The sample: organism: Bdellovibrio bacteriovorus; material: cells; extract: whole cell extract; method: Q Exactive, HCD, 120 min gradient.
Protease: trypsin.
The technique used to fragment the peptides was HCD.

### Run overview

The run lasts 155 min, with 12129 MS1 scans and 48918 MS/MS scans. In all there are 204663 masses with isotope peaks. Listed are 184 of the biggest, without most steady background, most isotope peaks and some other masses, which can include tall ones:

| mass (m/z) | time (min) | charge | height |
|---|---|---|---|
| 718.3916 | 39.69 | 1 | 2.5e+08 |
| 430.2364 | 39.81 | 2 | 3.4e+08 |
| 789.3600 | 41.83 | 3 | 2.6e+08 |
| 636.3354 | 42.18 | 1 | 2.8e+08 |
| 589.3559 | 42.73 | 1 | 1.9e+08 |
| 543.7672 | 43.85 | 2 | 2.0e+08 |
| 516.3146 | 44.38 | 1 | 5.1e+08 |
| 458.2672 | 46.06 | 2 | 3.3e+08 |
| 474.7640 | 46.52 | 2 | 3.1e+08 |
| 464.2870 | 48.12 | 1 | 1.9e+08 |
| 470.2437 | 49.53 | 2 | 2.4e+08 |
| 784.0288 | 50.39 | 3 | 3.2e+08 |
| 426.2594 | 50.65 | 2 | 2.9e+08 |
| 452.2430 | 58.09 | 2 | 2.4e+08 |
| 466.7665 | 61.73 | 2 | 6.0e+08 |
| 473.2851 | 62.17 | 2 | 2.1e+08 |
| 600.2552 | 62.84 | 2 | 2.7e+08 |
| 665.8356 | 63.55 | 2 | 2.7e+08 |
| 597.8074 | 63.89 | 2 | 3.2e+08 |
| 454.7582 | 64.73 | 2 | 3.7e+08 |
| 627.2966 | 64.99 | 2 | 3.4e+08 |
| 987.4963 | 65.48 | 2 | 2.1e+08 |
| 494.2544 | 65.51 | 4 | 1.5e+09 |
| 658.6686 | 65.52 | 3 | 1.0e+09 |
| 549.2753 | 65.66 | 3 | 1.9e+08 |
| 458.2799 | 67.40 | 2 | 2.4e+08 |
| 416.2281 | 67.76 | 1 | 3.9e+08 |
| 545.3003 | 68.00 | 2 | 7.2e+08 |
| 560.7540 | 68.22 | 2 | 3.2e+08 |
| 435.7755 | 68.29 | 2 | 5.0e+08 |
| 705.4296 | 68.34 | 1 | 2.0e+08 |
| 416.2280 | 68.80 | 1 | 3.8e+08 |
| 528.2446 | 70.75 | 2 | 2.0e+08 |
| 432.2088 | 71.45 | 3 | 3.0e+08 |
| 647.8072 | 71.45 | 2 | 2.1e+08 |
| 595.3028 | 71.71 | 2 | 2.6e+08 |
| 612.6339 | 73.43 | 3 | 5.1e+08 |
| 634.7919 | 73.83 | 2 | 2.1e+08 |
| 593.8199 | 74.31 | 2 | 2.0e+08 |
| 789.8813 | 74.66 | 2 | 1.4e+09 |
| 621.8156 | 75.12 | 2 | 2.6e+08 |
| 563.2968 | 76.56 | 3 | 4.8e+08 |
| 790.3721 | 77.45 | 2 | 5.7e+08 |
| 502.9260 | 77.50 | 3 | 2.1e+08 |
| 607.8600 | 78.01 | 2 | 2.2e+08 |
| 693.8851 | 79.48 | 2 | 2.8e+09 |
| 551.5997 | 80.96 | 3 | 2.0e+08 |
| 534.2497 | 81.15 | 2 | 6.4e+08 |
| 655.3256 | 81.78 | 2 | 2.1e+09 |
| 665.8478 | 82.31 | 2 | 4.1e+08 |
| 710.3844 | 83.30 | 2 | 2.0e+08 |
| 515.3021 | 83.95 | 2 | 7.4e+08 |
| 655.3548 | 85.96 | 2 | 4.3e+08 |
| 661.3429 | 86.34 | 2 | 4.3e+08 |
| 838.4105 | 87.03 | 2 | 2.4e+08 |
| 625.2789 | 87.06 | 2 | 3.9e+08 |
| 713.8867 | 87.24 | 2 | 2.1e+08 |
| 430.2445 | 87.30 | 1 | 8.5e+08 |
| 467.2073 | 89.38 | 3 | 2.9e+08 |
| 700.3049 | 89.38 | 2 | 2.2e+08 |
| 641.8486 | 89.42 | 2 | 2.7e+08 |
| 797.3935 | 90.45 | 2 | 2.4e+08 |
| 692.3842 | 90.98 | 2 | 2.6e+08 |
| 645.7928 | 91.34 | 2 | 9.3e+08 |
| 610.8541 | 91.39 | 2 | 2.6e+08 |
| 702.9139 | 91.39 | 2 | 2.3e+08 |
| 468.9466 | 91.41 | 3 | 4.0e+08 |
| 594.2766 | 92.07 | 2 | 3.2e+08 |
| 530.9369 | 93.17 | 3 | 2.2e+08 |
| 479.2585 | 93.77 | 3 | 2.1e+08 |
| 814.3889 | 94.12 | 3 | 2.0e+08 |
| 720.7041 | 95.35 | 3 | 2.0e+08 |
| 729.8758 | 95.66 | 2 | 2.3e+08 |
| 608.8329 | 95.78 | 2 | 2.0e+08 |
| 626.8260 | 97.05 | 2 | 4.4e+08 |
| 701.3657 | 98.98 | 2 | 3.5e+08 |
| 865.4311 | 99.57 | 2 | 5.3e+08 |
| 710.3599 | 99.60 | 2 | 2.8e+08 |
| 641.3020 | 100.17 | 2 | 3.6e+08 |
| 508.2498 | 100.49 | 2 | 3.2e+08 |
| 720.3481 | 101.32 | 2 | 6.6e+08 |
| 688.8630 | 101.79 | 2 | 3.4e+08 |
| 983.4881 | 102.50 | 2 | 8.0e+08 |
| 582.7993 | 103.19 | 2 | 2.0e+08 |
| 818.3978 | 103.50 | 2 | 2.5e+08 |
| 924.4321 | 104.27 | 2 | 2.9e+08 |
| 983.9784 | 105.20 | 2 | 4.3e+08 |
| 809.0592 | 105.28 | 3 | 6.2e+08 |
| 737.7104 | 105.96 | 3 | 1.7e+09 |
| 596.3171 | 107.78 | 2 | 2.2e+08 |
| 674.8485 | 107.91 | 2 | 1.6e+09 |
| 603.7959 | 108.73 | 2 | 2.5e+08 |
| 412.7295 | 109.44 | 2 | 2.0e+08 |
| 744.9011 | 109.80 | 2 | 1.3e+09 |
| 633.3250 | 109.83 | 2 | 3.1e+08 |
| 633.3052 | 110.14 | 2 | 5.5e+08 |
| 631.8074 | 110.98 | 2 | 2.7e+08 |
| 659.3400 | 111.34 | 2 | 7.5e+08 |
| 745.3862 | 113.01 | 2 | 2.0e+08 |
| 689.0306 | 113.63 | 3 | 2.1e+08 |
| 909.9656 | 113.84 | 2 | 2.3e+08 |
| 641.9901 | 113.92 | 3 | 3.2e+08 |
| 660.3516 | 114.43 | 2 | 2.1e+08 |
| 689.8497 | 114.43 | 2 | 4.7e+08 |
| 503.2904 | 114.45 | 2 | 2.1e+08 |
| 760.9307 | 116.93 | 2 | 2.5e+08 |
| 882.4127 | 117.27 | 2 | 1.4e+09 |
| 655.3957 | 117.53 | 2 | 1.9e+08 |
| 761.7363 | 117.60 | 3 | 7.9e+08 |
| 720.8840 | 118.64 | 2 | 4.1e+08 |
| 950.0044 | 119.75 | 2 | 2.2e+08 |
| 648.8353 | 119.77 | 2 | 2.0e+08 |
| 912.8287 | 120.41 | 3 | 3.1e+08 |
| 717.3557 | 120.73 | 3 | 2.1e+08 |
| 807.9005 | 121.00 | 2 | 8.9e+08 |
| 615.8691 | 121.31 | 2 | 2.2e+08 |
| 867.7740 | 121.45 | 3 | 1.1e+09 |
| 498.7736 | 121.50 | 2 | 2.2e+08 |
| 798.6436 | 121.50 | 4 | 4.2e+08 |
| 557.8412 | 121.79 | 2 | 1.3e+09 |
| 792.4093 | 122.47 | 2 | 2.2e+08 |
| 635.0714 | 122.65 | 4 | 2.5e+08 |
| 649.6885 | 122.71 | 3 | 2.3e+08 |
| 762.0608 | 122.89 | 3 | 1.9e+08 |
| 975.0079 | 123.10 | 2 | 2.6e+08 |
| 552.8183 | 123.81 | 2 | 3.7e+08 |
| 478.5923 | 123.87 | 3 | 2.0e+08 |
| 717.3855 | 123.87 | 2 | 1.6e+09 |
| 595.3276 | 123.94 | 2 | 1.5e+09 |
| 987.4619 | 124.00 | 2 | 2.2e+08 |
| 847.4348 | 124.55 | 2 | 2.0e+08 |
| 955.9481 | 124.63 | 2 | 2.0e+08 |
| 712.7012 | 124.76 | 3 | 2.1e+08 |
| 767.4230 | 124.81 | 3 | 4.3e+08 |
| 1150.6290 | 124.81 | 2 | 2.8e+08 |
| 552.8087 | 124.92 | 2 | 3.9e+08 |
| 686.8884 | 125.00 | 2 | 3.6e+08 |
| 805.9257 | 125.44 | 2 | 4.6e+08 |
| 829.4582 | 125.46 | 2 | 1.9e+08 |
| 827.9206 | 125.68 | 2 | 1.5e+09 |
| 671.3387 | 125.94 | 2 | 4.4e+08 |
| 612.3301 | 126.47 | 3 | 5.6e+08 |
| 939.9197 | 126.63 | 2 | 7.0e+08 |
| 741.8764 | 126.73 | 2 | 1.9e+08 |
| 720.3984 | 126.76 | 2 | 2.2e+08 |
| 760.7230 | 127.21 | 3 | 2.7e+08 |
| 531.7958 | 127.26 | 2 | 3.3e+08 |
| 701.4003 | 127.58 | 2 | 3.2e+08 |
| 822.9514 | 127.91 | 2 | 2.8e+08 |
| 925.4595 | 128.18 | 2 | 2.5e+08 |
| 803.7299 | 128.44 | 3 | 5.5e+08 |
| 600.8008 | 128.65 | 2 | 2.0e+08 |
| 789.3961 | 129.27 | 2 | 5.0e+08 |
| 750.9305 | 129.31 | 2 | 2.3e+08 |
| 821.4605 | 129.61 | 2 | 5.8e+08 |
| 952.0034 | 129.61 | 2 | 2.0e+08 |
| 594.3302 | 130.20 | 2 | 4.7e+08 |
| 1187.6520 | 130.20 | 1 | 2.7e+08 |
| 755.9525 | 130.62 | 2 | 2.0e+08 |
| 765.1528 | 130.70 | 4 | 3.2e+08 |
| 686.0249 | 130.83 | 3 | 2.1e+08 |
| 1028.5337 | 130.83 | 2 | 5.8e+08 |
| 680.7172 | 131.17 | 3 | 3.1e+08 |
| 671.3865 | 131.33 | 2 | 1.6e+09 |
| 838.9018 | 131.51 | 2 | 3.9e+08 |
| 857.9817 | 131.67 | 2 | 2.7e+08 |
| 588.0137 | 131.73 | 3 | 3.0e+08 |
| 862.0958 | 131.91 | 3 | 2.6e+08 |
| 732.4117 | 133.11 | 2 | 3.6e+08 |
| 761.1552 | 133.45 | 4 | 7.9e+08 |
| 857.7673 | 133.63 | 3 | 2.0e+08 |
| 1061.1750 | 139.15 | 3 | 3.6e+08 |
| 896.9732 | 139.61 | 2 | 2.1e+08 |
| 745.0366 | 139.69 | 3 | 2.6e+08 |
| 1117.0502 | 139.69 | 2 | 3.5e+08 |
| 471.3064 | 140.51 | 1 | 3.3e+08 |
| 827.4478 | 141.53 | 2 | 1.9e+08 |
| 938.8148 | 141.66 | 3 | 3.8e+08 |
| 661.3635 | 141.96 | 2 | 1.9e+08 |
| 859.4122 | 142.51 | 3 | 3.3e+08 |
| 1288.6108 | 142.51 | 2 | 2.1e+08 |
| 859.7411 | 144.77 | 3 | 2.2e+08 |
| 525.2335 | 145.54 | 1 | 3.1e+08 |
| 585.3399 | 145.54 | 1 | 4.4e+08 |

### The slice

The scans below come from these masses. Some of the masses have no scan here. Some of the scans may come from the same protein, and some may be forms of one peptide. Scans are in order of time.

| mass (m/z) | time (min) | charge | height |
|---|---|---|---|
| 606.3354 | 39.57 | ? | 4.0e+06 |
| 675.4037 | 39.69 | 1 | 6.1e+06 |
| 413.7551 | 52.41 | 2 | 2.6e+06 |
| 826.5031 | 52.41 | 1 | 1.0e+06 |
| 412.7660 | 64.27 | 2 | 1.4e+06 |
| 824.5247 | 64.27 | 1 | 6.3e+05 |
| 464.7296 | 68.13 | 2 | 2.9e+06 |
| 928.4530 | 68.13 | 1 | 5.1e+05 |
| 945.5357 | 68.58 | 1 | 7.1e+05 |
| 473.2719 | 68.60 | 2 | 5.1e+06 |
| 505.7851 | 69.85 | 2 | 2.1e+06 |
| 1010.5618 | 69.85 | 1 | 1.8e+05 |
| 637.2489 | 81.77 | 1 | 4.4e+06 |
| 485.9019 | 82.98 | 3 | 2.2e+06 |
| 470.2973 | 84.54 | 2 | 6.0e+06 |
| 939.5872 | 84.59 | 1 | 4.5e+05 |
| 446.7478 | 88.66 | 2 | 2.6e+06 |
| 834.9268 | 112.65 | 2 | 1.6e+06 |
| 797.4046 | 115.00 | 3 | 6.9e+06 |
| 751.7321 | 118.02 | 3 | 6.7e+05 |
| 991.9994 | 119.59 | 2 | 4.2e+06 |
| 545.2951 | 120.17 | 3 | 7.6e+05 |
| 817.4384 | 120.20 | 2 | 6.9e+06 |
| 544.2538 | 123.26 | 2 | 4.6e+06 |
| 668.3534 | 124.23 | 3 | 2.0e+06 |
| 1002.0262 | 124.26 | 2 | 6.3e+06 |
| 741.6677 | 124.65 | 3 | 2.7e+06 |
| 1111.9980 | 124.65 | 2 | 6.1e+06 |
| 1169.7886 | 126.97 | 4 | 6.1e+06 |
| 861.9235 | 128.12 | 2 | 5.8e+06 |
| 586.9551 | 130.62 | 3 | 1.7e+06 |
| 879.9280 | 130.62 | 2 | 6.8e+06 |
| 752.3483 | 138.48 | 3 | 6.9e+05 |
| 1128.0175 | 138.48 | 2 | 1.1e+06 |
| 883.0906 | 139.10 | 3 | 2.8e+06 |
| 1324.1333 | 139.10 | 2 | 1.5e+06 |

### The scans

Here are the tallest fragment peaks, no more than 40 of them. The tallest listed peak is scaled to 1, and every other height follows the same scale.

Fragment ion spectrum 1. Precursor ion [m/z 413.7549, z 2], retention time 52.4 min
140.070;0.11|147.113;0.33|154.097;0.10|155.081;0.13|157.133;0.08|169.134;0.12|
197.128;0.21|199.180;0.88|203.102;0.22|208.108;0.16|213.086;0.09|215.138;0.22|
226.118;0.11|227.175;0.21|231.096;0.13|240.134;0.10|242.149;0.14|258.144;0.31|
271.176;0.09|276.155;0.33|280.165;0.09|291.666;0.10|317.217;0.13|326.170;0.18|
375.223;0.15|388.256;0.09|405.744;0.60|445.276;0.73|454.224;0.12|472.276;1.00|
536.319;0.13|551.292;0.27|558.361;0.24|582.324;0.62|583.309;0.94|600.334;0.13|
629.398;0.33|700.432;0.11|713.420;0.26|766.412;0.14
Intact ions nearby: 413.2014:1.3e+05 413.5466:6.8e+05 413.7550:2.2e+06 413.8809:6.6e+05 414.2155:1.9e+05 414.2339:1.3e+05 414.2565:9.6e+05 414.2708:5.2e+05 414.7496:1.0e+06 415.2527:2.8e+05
Candidate peptides:
1. LLQPVEK (almost certain)
Labelled peaks: y1 at 147.113; int(PV-CO) at 169.134; int(PV) at 197.128; a2 at 199.180; int(QP) at 226.118; b2 at 227.175; int(LQ) at 242.149; y2-H2O at 258.144; y2 at 276.155; y5-H2O^2 at 291.666; int(PVE) at 326.170; y3 at 375.223; y4 at 472.276; y5-H2O at 582.324; y5-NH3 at 583.309; y5 at 600.334; y6 at 713.420

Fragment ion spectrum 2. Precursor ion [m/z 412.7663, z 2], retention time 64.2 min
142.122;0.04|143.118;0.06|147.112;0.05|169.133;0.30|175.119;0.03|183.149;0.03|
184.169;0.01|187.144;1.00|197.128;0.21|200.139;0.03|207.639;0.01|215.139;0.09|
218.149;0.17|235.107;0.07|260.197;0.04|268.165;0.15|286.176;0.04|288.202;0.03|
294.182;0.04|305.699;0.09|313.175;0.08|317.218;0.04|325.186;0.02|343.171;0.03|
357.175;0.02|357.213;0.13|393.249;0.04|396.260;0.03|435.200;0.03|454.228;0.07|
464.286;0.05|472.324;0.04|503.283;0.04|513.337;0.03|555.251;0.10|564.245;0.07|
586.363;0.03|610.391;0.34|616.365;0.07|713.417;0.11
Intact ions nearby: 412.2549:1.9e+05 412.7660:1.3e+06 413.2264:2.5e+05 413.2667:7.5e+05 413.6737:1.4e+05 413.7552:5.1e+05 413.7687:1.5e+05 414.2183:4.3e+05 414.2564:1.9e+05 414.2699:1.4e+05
Candidate peptides:
1. TIPVPVAK (highly likely)
Labelled peaks: y1 at 147.112; a2 at 187.144; b2-H2O at 197.128; y2-H2O at 200.139; y4^2 at 207.639; b2 at 215.139; y2 at 218.149; int(PVA) at 268.165; b3-H2O at 294.182; y6^2 at 305.699; y3 at 317.218; b4-H2O at 393.249; y4-H2O at 396.260; int(PVPVA) at 464.286; y5 at 513.337; y6 at 610.391

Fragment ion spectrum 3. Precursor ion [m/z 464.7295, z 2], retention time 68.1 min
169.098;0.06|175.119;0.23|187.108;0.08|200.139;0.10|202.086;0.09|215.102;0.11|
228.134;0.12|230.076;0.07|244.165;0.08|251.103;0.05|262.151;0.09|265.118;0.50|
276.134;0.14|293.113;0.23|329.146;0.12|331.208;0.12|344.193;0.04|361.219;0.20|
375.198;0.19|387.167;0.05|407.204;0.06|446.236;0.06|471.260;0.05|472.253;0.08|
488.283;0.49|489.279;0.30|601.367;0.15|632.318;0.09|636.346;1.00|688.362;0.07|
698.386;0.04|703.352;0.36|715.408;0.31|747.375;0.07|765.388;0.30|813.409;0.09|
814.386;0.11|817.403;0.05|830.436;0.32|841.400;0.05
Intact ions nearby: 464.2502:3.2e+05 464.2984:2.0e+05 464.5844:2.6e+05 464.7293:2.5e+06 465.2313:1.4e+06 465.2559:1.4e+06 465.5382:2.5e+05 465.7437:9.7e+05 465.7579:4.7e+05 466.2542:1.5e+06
Candidate peptides:
1. YEFQVSR (almost certain)
Labelled peaks: int(VS-H2O) at 169.098; y1 at 175.119; int(VS) at 187.108; int(QV-CO) at 200.139; int(QV) at 228.134; y2 at 262.151; a2 at 265.118; int(FQ) at 276.134; b2 at 293.113; y3-NH3 at 344.193; y3 at 361.219; y4-NH3 at 472.253; y4 at 489.279; y5 at 636.346; y6-H2O at 747.375; y6 at 765.388

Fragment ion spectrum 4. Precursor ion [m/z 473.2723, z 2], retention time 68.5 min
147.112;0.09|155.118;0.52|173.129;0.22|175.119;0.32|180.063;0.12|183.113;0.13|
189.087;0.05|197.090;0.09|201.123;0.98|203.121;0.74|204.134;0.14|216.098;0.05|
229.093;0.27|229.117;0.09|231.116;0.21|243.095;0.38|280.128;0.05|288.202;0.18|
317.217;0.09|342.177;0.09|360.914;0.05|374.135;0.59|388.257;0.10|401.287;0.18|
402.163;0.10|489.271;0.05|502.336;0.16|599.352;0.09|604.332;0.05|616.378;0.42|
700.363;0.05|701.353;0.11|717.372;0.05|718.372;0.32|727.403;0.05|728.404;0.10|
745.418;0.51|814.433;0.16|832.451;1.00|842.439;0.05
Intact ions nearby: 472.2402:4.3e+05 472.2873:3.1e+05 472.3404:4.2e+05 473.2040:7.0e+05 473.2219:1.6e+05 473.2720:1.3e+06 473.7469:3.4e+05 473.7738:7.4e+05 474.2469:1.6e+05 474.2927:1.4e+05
Candidate peptides:
1. LSENTLLR (almost certain)
Labelled peaks: a2 at 173.129; y1 at 175.119; b2-H2O at 183.113; b2 at 201.123; int(NT) at 216.098; y2 at 288.202; y3 at 401.287; y4 at 502.336; y5-NH3 at 599.352; y5 at 616.378; y6-H2O at 727.403; y6 at 745.418; y7 at 832.451
Another precursor seems to contribute: DLNTDALGK (2+), giving y1 at 147.112; y2 at 204.134; b2 at 229.117; y3 at 317.217; y4 at 388.257; y6 at 604.332; y7 at 718.372

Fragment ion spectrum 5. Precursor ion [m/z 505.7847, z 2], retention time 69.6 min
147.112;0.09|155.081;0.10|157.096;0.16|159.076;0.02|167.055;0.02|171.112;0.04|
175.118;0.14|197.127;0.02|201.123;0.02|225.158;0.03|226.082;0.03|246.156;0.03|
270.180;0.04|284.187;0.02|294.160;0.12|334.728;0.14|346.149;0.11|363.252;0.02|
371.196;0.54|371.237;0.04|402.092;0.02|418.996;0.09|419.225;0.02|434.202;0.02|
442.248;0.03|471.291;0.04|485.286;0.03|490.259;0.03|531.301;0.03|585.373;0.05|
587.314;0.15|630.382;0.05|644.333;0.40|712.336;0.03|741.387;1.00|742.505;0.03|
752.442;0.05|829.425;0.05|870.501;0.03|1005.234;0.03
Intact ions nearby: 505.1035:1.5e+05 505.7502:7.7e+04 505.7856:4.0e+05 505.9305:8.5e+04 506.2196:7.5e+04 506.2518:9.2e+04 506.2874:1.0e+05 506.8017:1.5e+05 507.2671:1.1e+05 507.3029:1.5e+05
Candidate peptides:
1. GVLPGPSVER (almost certain)
Labelled peaks: int(PG) at 155.081; b2 at 157.096; y1 at 175.118; b3 at 270.180; y5^2 at 294.160; y7^2 at 371.196; y8-NH3^2 at 419.225; y4 at 490.259; y5 at 587.314; y6 at 644.333; y7 at 741.387

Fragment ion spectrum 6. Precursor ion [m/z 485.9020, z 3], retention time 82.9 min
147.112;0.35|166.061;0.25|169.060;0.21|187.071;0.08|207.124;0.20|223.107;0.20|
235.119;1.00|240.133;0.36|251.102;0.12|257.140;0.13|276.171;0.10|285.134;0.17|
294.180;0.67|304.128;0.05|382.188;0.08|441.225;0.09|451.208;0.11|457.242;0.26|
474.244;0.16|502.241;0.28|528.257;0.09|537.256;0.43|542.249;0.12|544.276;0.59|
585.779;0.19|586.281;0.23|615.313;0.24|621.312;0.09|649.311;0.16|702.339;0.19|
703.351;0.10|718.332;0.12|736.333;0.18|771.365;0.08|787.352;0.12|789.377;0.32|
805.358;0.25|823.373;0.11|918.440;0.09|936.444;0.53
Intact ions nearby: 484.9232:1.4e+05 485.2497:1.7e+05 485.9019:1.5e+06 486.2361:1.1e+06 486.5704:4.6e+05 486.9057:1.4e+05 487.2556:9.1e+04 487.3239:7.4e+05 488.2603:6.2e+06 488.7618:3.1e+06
Candidate peptides:
1. EGVPHFSSASYFK (almost certain)
Labelled peaks: y1 at 147.112; b2-H2O at 169.060; b2 at 187.071; int(PH-CO) at 207.124; int(SY-CO) at 223.107; int(PH) at 235.119; int(SY) at 251.102; int(HF-CO) at 257.140; y2-H2O at 276.171; int(HF) at 285.134; y2 at 294.180; int(PHF) at 382.188; y3 at 457.242; b5-H2O at 502.241; y9^2 at 537.256; y4 at 544.276; y10^2 at 585.779; y10^2 iso1 at 586.281; y5 at 615.313; b6-H2O at 649.311; y6 at 702.339; b7-H2O at 736.333; y7-H2O at 771.365; y7 at 789.377; b8-H2O at 823.373; y8-H2O at 918.440; y8 at 936.444

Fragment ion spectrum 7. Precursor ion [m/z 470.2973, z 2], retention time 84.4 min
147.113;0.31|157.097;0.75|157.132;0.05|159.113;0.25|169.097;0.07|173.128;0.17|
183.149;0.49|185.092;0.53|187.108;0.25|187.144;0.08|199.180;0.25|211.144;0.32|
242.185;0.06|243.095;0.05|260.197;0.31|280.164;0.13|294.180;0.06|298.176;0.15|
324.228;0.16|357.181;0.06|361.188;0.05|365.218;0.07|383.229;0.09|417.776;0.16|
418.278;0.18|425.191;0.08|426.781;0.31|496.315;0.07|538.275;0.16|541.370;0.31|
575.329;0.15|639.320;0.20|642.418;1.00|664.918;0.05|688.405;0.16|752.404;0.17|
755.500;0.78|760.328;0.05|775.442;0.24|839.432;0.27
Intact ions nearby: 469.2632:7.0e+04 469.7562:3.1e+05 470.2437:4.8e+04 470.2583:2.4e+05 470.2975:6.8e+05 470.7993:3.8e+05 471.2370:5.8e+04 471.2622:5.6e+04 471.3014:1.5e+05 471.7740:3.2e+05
Candidate peptides:
1. SPLTAPILK (almost certain)
Labelled peaks: y1 at 147.113; a2 at 157.097; int(AP) at 169.097; int(PL-CO) at 183.149; b2 at 185.092; int(PL) at 211.144; y2-H2O at 242.185; y2 at 260.197; b3-H2O at 280.164; b3 at 298.176; int(PIL) at 324.228; int(PLTA) at 383.229; y8-H2O^2 at 417.776; y8^2 at 426.781; y5 at 541.370; y6 at 642.418; y7 at 755.500

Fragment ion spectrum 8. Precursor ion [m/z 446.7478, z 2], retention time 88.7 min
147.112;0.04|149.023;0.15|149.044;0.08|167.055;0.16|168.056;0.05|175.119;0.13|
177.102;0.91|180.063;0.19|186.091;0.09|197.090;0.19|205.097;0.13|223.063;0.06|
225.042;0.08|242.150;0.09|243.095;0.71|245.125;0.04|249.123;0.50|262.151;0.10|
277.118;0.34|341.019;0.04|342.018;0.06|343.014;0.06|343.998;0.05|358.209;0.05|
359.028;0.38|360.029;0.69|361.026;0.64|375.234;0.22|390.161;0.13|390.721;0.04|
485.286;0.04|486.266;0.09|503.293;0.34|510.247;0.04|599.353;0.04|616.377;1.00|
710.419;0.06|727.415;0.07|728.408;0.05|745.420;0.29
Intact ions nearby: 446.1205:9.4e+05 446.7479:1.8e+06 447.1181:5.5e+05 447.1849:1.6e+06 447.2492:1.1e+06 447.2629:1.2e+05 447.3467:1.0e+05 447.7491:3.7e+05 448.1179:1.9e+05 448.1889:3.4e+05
Candidate peptides:
1. FELQLSR (almost certain)
Labelled peaks: y1 at 175.119; y2-NH3 at 245.125; a2 at 249.123; y2 at 262.151; b2 at 277.118; y3-NH3 at 358.209; y3 at 375.234; y4-H2O at 485.286; y4-NH3 at 486.266; y4 at 503.293; y5-NH3 at 599.353; y5 at 616.377; y6-H2O at 727.415; y6 at 745.420

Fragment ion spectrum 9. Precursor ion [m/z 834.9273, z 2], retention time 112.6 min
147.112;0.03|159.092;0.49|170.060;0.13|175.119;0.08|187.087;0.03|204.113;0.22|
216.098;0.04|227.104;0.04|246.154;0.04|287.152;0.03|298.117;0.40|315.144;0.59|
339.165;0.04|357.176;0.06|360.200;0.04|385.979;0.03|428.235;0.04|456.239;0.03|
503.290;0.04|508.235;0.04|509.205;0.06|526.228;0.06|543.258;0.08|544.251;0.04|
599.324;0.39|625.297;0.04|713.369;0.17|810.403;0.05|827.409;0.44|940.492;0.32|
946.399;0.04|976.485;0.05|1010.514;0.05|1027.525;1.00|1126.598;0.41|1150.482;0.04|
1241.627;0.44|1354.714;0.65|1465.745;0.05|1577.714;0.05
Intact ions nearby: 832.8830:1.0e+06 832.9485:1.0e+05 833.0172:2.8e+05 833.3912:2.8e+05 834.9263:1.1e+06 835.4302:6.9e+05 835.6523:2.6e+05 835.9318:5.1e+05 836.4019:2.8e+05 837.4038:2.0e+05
Candidate peptides:
1. WQLDVSINNPAANAR (almost certain)
Labelled peaks: W immonium at 159.092; y1 at 175.119; y2 at 246.154; a2 at 287.152; b2-NH3 at 298.117; b2 at 315.144; int(QLD) at 357.176; y3 at 360.200; b3 at 428.235; b4-NH3 at 526.228; b4 at 543.258; y6 at 599.324; b5-NH3 at 625.297; y7 at 713.369; y8 at 827.409; y9 at 940.492; y10-NH3 at 1010.514; y10 at 1027.525; y11 at 1126.598; y12 at 1241.627; y13 at 1354.714; y14-NH3 at 1465.745

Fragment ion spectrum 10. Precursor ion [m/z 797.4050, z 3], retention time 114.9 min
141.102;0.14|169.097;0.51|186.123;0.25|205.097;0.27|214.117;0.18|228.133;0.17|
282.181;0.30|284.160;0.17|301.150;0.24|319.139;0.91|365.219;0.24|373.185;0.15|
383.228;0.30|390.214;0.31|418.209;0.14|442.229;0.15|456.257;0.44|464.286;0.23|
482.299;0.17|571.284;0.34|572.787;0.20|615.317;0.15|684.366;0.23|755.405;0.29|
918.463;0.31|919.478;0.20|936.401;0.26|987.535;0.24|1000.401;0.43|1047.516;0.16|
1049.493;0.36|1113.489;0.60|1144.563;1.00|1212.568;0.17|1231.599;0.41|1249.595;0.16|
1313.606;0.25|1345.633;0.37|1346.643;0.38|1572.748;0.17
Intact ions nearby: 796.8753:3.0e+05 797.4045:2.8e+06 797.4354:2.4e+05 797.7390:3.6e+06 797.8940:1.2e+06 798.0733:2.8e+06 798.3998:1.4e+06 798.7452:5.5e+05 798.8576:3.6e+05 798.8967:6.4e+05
Candidate peptides:
1. FGNVTLSVNLNSPEYAIDHATK (almost certain)
Labelled peaks: int(NV-CO) at 186.123; b2 at 205.097; int(NV) at 214.117; int(NL) at 228.133; int(SVN) at 301.150; b3 at 319.139; a4 at 390.214; b4 at 418.209; y4 at 456.257; y5 at 571.284; y10^2 at 572.787; b6-NH3 at 615.317; y6 at 684.366; y7 at 755.405; y8 at 918.463; y9 at 1047.516; y10 at 1144.563; y11 at 1231.599; y12 at 1345.633; y12 iso1 at 1346.643; y14 at 1572.748

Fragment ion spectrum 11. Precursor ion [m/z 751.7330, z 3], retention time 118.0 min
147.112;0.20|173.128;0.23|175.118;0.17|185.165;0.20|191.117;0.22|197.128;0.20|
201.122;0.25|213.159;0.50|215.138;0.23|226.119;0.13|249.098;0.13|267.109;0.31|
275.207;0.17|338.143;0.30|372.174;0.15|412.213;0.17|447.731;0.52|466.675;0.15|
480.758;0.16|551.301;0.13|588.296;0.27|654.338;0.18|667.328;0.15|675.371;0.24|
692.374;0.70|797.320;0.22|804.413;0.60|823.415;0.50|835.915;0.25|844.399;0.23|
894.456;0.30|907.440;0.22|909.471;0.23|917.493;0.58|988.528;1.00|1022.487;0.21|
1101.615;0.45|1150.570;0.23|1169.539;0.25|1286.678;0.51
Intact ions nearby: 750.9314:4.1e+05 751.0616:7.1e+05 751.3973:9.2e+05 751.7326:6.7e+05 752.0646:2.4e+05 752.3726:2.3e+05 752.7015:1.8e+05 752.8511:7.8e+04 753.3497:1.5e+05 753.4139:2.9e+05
Candidate peptides:
1. EHALGLAMAAGQIAIEGVEDKK via the M+2 peak (almost certain)
Labelled peaks: y1 at 147.112; b4^2 at 226.119; b2-H2O at 249.098; b2 at 267.109; y2 at 275.207; b3 at 338.143; b8^2 at 412.213; b9^2 at 447.731; y10^2 at 551.301; y6 at 675.371; b7 at 692.374; y7 at 804.413; b8 at 823.415; b9 at 894.456; y8 at 917.493; y9 at 988.528; y10 at 1101.615; b12 at 1150.570; y12 at 1286.678

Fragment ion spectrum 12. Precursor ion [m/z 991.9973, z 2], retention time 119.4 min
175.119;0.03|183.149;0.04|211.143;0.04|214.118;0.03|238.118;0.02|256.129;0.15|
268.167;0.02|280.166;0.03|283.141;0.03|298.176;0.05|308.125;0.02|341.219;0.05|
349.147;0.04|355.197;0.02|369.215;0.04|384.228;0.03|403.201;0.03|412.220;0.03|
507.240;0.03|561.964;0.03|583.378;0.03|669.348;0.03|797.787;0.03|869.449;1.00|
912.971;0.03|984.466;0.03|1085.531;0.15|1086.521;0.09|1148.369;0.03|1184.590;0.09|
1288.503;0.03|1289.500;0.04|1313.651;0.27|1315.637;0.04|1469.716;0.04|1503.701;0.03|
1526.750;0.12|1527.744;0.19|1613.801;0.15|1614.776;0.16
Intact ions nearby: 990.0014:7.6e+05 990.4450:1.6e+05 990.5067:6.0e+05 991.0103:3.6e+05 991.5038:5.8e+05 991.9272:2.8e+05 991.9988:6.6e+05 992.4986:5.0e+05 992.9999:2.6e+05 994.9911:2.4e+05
Candidate peptides:
1. TGPLSGGVEVTDPGTYYLR via the M+1 peak (almost certain)
Labelled peaks: y1 at 175.119; int(PL-CO) at 183.149; int(PL) at 211.143; int(GGV) at 214.118; b3-H2O at 238.118; b3 at 256.129; int(GPL) at 268.167; int(PLS-H2O) at 280.166; int(PLS) at 298.176; a4 at 341.219; int(GPLS) at 355.197; b4 at 369.215; int(PLSGG) at 412.220; b8 at 669.348; y7 at 869.449; y8 at 984.466; y9 at 1085.531; y10 at 1184.590; y11 at 1313.651; y13 at 1469.716; y14 at 1526.750; y14 iso1 at 1527.744; y15 at 1613.801

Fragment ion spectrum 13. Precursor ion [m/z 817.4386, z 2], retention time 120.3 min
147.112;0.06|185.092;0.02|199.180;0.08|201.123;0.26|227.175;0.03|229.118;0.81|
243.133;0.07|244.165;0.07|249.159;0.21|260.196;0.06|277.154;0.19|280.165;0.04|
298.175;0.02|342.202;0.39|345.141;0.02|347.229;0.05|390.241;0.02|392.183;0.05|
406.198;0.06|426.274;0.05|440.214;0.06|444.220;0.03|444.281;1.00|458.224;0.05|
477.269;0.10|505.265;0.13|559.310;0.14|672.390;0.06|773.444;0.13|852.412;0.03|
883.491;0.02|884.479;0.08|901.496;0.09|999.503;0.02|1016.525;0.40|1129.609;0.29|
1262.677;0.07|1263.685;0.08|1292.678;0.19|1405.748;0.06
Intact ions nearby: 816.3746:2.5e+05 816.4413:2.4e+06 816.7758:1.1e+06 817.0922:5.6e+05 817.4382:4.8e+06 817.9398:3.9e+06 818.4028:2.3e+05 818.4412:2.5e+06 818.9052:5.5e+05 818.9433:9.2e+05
Candidate peptides:
1. VELYIDQTIDPSIK (almost certain)
Labelled peaks: y1 at 147.112; int(PS) at 185.092; a2 at 201.123; b2 at 229.118; int(EL) at 243.133; int(LY-CO) at 249.159; y2 at 260.196; int(LY) at 277.154; int(PSI-H2O) at 280.165; int(PSI) at 298.175; b3 at 342.202; int(DQT) at 345.141; y3 at 347.229; int(LYI) at 390.241; int(YID) at 392.183; int(ELY) at 406.198; y4-H2O at 426.274; y4 at 444.281; int(IDQT) at 458.224; a4 at 477.269; b4 at 505.265; y5 at 559.310; y6 at 672.390; y7 at 773.444; y8-H2O at 883.491; y8-NH3 at 884.479; y8 at 901.496; y9-NH3 at 999.503; y9 at 1016.525; y10 at 1129.609; y11 at 1292.678; y12 at 1405.748

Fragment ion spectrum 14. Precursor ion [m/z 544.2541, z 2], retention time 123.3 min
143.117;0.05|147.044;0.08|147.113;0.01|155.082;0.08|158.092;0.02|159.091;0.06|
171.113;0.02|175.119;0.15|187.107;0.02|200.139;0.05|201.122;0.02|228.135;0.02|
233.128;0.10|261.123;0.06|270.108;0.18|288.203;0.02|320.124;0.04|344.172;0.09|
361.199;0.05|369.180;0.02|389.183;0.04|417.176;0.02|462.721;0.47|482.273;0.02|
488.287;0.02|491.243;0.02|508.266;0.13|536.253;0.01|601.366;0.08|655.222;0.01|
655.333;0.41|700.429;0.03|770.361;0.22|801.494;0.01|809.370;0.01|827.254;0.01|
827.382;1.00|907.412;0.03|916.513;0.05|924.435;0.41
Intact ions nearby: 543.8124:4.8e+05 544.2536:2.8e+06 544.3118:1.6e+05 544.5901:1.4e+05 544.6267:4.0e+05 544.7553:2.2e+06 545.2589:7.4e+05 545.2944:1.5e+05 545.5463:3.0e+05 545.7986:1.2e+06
Candidate peptides:
1. YPGDFFWR (almost certain)
Labelled peaks: int(PG) at 155.082; y1-NH3 at 158.092; W immonium at 159.091; y1 at 175.119; a2 at 233.128; b2 at 261.123; int(PGD) at 270.108; int(GDF) at 320.124; y2-NH3 at 344.172; y2 at 361.199; int(PGDF) at 417.176; y7^2 at 462.721; y3-NH3 at 491.243; y3 at 508.266; y4 at 655.333; y5 at 770.361; y6-H2O at 809.370; y6 at 827.382; y7-NH3 at 907.412; y7 at 924.435

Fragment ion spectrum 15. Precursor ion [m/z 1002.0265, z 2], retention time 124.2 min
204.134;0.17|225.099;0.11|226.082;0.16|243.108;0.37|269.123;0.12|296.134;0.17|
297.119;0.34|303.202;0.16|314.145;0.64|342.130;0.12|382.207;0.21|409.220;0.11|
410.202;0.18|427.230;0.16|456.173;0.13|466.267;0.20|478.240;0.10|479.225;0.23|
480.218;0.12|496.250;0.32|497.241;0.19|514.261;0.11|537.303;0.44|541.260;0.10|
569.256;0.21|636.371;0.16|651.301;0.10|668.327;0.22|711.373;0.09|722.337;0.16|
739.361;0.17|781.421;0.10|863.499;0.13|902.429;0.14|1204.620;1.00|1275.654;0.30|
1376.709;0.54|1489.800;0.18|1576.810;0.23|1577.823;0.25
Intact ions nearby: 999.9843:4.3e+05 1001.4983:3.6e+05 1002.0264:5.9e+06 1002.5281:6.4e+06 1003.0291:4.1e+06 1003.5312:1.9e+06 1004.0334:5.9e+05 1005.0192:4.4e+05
Candidate peptides:
1. QNALSITAPEDNLVAYVGK (almost certain)
Labelled peaks: y2 at 204.134; b2-H2O at 225.099; b2-NH3 at 226.082; b2 at 243.108; b3-H2O at 296.134; b3-NH3 at 297.119; y3 at 303.202; b3 at 314.145; int(PED) at 342.130; b4-H2O at 409.220; b4-NH3 at 410.202; b4 at 427.230; int(PEDN) at 456.173; y4 at 466.267; b5-H2O at 496.250; b5 at 514.261; y5 at 537.303; int(PEDNL) at 569.256; y6 at 636.371; int(PEDNLV) at 668.327; b7-NH3 at 711.373; b8-H2O at 781.421; y8 at 863.499; y11 at 1204.620; y12 at 1275.654; y13 at 1376.709; y14 at 1489.800; y15 at 1576.810; y15 iso1 at 1577.823

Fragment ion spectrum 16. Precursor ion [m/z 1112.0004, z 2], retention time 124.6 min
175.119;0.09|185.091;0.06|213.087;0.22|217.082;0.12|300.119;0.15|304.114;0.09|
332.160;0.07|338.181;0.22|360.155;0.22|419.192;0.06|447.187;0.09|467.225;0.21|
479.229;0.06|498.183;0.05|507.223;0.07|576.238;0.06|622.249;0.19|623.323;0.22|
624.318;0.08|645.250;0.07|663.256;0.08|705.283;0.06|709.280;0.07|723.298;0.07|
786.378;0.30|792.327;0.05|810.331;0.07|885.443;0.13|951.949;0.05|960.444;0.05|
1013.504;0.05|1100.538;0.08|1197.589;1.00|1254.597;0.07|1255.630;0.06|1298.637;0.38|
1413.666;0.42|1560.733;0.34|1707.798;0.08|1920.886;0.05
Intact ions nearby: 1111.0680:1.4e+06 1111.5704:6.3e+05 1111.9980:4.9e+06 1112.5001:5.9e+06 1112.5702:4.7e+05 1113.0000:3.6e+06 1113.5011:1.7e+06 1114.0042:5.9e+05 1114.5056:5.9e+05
Candidate peptides:
1. SESPDFFDTPSQVYGVEYR (almost certain)
Labelled peaks: y1 at 175.119; int(SP) at 185.091; int(PD) at 213.087; b2 at 217.082; int(SPD) at 300.119; b3 at 304.114; y2 at 338.181; int(PDF) at 360.155; int(SPDF) at 447.187; y3 at 467.225; b5-H2O at 498.183; int(PDFF) at 507.223; int(PDFFD) at 622.249; b6-H2O at 645.250; b6 at 663.256; int(PDFFDT) at 723.298; y6 at 786.378; b7-H2O at 792.327; b7 at 810.331; y7 at 885.443; y16^2 at 960.444; y8 at 1013.504; y9 at 1100.538; y10 at 1197.589; y11 at 1298.637; y12 at 1413.666; y13 at 1560.733; y14 at 1707.798

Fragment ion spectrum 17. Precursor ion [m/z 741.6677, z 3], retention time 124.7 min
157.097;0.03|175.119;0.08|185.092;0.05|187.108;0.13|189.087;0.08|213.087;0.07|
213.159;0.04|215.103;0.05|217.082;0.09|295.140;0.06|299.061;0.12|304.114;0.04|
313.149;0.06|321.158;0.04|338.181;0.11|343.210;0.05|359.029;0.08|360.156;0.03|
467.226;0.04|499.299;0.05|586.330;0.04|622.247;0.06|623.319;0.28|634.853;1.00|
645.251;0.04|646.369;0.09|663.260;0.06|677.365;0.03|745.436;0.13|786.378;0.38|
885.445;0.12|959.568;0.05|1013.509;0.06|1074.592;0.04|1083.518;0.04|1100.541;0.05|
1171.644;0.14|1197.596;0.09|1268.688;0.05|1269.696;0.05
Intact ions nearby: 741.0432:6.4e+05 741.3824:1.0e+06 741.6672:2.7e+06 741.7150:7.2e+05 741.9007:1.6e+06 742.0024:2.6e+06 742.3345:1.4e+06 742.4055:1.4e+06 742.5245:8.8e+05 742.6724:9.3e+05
Same neutral mass as scan 16, in a different charge state and at about the same time. Shared peaks include scan 16's y1, y2, y3, y6, y7, y8, y9 and y10.
Candidate peptides:
1. SESPDFFDTPSQVYGVEYR (almost certain)
Labelled peaks: y1 at 175.119; a2 at 189.087; b2 at 217.082; int(PSQ-H2O) at 295.140; b3 at 304.114; int(PSQ) at 313.149; y2-NH3 at 321.158; y2 at 338.181; int(PDF) at 360.156; y3 at 467.226; int(PDFFD) at 622.247; y5 at 623.319; b6-H2O at 645.251; b6 at 663.260; y6 at 786.378; y7 at 885.445; y8 at 1013.509; y9-NH3 at 1083.518; y9 at 1100.541; y10 at 1197.596

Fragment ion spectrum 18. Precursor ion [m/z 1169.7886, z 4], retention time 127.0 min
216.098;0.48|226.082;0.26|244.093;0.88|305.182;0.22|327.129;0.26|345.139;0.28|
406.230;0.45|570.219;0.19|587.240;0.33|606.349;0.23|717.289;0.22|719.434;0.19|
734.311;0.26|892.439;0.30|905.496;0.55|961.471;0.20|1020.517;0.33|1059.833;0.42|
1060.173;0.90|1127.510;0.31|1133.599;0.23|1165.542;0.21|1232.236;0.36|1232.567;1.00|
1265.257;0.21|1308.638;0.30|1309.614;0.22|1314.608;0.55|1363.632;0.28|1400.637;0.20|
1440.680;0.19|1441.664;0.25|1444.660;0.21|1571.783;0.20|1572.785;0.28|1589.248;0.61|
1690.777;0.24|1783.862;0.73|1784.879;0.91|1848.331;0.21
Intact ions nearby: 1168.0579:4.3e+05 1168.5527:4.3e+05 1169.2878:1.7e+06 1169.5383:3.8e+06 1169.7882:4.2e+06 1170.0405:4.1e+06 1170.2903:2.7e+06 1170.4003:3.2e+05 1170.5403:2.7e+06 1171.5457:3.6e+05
Candidate peptides:
1. NETNQFFVWESDPAEHQTLEYSTHPDFYQIDGELTVTGTK via the M+2 peak (highly likely)
Labelled peaks: a2 at 216.098; b2-H2O at 226.082; b2 at 244.093; y3 at 305.182; b3-H2O at 327.129; b3 at 345.139; y4 at 406.230; b5-NH3 at 570.219; b5 at 587.240; y6 at 606.349; b6-NH3 at 717.289; y7 at 719.434; b6 at 734.311; y16^2 at 892.439; y9 at 905.496; y10 at 1020.517; y28^3 at 1059.833; y28^3 iso1 at 1060.173; y11 at 1133.599; y32^3 at 1232.236; y32^3 iso1 at 1232.567; y33^3 at 1265.257; y24-NH3^2 at 1363.632; y25^2 at 1440.680; y14 at 1571.783; y14 iso1 at 1572.785; y28^2 at 1589.248; y16 at 1783.862; y16 iso1 at 1784.879

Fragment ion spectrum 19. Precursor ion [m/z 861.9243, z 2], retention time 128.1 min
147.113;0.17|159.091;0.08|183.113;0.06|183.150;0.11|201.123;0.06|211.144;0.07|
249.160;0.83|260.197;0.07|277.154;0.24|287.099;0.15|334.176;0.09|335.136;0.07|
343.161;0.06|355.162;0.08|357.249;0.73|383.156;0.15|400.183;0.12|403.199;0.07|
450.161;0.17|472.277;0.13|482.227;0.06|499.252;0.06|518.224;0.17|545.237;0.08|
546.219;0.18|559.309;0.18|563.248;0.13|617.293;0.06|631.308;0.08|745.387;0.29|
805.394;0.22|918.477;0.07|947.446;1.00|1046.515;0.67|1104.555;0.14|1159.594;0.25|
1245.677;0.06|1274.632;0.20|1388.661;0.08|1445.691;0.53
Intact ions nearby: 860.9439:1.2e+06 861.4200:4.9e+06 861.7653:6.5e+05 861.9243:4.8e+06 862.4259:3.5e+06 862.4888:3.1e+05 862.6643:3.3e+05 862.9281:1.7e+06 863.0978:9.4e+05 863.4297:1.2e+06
Candidate peptides:
1. LYGNDLVSDWSDPLK via the M+1 peak (almost certain)
Labelled peaks: y1 at 147.113; W immonium at 159.091; int(PL-CO) at 183.150; int(PL) at 211.144; a2 at 249.160; y2 at 260.197; b2 at 277.154; int(GND) at 287.099; b3 at 334.176; int(YGN) at 335.136; int(NDL) at 343.161; y3 at 357.249; int(GNDL) at 400.183; int(YGND) at 450.161; y4 at 472.277; b5-H2O at 545.237; b5-NH3 at 546.219; y5 at 559.309; b5 at 563.248; y6 at 745.387; y8 at 947.446; y9 at 1046.515; y10 at 1159.594; y11 at 1274.632; y12 at 1388.661; y13 at 1445.691

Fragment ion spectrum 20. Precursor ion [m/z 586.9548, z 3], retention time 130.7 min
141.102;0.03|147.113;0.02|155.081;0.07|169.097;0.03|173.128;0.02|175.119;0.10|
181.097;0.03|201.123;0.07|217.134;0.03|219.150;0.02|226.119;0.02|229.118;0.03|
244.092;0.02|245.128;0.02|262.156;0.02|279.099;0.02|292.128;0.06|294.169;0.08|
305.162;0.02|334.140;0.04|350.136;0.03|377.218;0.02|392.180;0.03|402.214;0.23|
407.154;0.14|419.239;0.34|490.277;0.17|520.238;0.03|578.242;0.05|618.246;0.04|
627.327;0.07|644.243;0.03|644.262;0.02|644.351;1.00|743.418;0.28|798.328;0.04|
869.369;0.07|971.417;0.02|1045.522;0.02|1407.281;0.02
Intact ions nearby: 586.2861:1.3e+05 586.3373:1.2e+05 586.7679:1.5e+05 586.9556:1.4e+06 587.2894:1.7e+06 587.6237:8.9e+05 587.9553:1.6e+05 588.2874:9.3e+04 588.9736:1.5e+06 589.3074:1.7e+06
Candidate peptides:
1. YQDLYDAFVGPAPFR (almost certain)
Labelled peaks: int(PA-CO) at 141.102; int(GP) at 155.081; int(PA) at 169.097; y1 at 175.119; int(DL-CO) at 201.123; int(PF-CO) at 217.134; int(GPA) at 226.119; int(DL) at 229.118; int(QD) at 244.092; int(PF) at 245.128; int(YD) at 279.099; b2 at 292.128; y5^2 at 294.169; y2-NH3 at 305.162; int(DAF) at 334.140; int(YDA) at 350.136; int(DLY) at 392.180; y3-NH3 at 402.214; b3 at 407.154; y3 at 419.239; y4 at 490.277; b4 at 520.238; y6-NH3 at 627.327; y6 at 644.351; y7 at 743.418; b6 at 798.328; b7 at 869.369

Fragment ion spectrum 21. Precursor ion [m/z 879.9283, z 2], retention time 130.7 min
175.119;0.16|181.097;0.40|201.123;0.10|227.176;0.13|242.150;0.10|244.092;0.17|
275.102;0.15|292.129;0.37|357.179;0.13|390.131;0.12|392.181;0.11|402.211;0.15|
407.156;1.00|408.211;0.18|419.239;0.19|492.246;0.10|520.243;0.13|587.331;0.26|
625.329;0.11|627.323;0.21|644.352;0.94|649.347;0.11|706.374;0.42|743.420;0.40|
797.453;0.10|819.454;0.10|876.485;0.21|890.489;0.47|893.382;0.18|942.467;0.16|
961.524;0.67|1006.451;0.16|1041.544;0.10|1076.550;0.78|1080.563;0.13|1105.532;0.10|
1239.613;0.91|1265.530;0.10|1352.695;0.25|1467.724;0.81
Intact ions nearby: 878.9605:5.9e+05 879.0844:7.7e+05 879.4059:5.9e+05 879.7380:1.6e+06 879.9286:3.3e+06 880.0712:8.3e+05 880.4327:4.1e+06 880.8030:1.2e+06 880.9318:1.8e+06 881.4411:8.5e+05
Same neutral mass as scan 20, at another charge and at about the same time. Shared peaks include that scan's b2, b3, b4, y1, y3, y6 and y7.
Candidate peptides:
1. YQDLYDAFVGPAPFR (almost certain)
Labelled peaks: y1 at 175.119; int(QD) at 244.092; b2-NH3 at 275.102; b2 at 292.129; int(QDL) at 357.179; b3-NH3 at 390.131; int(DLY) at 392.181; y3-NH3 at 402.211; b3 at 407.156; y3 at 419.239; a4 at 492.246; b4 at 520.243; y5 at 587.331; y6-NH3 at 627.323; y6 at 644.352; y7 at 743.420; y8 at 890.489; y9 at 961.524; y10 at 1076.550; y11 at 1239.613; y12 at 1352.695; y13 at 1467.724

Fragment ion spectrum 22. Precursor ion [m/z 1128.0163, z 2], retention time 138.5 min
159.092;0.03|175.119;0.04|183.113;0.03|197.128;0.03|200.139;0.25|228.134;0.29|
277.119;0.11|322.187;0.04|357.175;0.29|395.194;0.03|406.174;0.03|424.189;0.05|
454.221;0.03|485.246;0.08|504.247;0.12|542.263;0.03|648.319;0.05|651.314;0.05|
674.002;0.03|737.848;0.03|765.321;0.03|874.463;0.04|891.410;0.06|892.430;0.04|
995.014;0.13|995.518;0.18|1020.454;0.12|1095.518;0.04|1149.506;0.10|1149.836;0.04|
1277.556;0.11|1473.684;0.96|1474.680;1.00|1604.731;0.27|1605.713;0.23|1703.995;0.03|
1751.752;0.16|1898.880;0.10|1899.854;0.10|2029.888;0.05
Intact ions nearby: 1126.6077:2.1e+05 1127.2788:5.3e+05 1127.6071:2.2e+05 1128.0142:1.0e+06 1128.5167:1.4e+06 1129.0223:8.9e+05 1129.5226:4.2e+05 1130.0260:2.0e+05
Candidate peptides:
1. NIEFFMPVQEEGWYYFR (almost certain)
Labelled peaks: W immonium at 159.092; y1 at 175.119; int(PV) at 197.128; a2 at 200.139; b2 at 228.134; int(EF) at 277.119; y2 at 322.187; b3 at 357.175; int(EFF-H2O) at 406.174; int(EFF) at 424.189; y3 at 485.246; b4 at 504.247; y4 at 648.319; b5 at 651.314; b6-NH3 at 765.321; y6 at 891.410; y7 at 1020.454; y8 at 1149.506; y9 at 1277.556; y11 at 1473.684; y11 iso1 at 1474.680; y12 at 1604.731; y14 at 1898.880

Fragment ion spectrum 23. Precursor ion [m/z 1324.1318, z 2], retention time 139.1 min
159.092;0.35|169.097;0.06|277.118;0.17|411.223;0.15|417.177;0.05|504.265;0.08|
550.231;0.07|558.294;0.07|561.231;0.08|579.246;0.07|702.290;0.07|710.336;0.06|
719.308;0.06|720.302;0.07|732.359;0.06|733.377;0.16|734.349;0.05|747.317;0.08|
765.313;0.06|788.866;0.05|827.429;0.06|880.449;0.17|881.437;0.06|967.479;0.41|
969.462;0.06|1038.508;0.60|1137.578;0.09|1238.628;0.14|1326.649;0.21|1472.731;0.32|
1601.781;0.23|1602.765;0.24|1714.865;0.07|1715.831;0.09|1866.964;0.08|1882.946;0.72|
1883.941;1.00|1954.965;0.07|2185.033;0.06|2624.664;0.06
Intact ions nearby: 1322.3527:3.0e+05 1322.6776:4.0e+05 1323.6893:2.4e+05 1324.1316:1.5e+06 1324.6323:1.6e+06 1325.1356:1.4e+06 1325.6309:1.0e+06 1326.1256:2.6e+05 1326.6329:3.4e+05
Candidate peptides:
1. FEWSGSAPALEFSTVASFTQDLEK (almost certain)
Labelled peaks: W immonium at 159.092; int(AP) at 169.097; b2 at 277.118; int(PALE) at 411.223; y4 at 504.265; b4 at 550.231; int(PALEF) at 558.294; y6 at 733.377; b7-H2O at 747.317; b7 at 765.313; y7 at 880.449; y8 at 967.479; y9 at 1038.508; y10 at 1137.578; y11 at 1238.628; y13 at 1472.731; y14 at 1601.781; y15 at 1714.865; y17 at 1882.946; y17 iso1 at 1883.941; y21 at 2185.033

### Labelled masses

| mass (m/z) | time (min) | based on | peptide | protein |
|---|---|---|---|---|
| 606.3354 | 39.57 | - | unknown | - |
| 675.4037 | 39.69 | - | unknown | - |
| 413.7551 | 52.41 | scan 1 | LLQPVEK | FecR protein domain-containing protein (Q6MIW4) |
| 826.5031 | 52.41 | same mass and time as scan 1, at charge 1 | LLQPVEK | FecR protein domain-containing protein (Q6MIW4) |
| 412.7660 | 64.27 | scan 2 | TIPVPVAK | FecR protein domain-containing protein (Q6MIW4) |
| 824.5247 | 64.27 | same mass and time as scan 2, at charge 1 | TIPVPVAK | FecR protein domain-containing protein (Q6MIW4) |
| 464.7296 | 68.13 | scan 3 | YEFQVSR | FecR protein domain-containing protein (Q6MIW4) |
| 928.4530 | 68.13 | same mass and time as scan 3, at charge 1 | YEFQVSR | FecR protein domain-containing protein (Q6MIW4) |
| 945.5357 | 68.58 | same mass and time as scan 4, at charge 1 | LSENTLLR | FecR protein domain-containing protein (Q6MIW4) |
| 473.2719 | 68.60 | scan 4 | LSENTLLR | FecR protein domain-containing protein (Q6MIW4) |
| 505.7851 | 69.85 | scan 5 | GVLPGPSVER | FecR protein domain-containing protein (Q6MIW4) |
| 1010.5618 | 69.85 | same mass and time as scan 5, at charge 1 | GVLPGPSVER | FecR protein domain-containing protein (Q6MIW4) |
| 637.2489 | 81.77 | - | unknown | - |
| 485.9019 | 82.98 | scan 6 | EGVPHFSSASYFK | FecR protein domain-containing protein (Q6MIW4) |
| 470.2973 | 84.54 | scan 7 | SPLTAPILK | FecR protein domain-containing protein (Q6MIW4) |
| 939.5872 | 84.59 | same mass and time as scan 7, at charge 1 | SPLTAPILK | FecR protein domain-containing protein (Q6MIW4) |
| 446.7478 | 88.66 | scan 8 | FELQLSR | FecR protein domain-containing protein (Q6MIW4) |
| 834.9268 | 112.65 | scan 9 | WQLDVSINNPAANAR | FecR protein domain-containing protein (Q6MIW4) |
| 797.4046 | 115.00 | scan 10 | FGNVTLSVNLNSPEYAIDHATK | FecR protein domain-containing protein (Q6MIW4) |
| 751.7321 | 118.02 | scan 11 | EHALGLAMAAGQIAIEGVEDKK via the M+2 peak | FecR protein domain-containing protein (Q6MIW4) |
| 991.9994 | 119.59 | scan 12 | TGPLSGGVEVTDPGTYYLR via the M+1 peak | FecR protein domain-containing protein (Q6MIW4) |
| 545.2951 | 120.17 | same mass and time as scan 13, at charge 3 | VELYIDQTIDPSIK | FecR protein domain-containing protein (Q6MIW4) |
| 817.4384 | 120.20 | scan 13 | VELYIDQTIDPSIK | FecR protein domain-containing protein (Q6MIW4) |
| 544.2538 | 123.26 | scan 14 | YPGDFFWR | FecR protein domain-containing protein (Q6MIW4) |
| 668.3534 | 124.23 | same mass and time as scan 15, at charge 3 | QNALSITAPEDNLVAYVGK | FecR protein domain-containing protein (Q6MIW4) |
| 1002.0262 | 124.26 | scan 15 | QNALSITAPEDNLVAYVGK | FecR protein domain-containing protein (Q6MIW4) |
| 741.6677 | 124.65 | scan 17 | SESPDFFDTPSQVYGVEYR | FecR protein domain-containing protein (Q6MIW4) |
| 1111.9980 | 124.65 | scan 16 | SESPDFFDTPSQVYGVEYR | FecR protein domain-containing protein (Q6MIW4) |
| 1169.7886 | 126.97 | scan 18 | NETNQFFVWESDPAEHQTLEYSTHPDFYQIDGELTVTGTK via the M+2 peak | FecR protein domain-containing protein (Q6MIW4) |
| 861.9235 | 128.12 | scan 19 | LYGNDLVSDWSDPLK via the M+1 peak | FecR protein domain-containing protein (Q6MIW4) |
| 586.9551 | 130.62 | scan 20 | YQDLYDAFVGPAPFR | FecR protein domain-containing protein (Q6MIW4) |
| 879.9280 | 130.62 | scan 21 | YQDLYDAFVGPAPFR | FecR protein domain-containing protein (Q6MIW4) |
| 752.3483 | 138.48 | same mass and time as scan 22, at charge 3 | NIEFFMPVQEEGWYYFR | FecR protein domain-containing protein (Q6MIW4) |
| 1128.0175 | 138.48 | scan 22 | NIEFFMPVQEEGWYYFR | FecR protein domain-containing protein (Q6MIW4) |
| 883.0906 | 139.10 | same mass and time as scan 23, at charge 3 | FEWSGSAPALEFSTVASFTQDLEK | FecR protein domain-containing protein (Q6MIW4) |
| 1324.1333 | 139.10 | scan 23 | FEWSGSAPALEFSTVASFTQDLEK | FecR protein domain-containing protein (Q6MIW4) |

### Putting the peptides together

- Scans 1, 2, 3, 4, 5, 6, 7, 8, 9, 10, 11, 12, 13, 14, 15, 16, 17, 18, 19, 20, 21, 22 and 23: 21 peptides of FecR protein domain-containing protein (Bd3031, Q6MIW4). These scans cover residues 55-62, 96-103, 160-181, 212-232, 238-285, 299-311, 333-354, 358-372, 388-402, 407-415, 535-553, 557-580, 654-660, 672-690, 758-779, 806-815, 865-881 and 886-904 of its 1000 residues.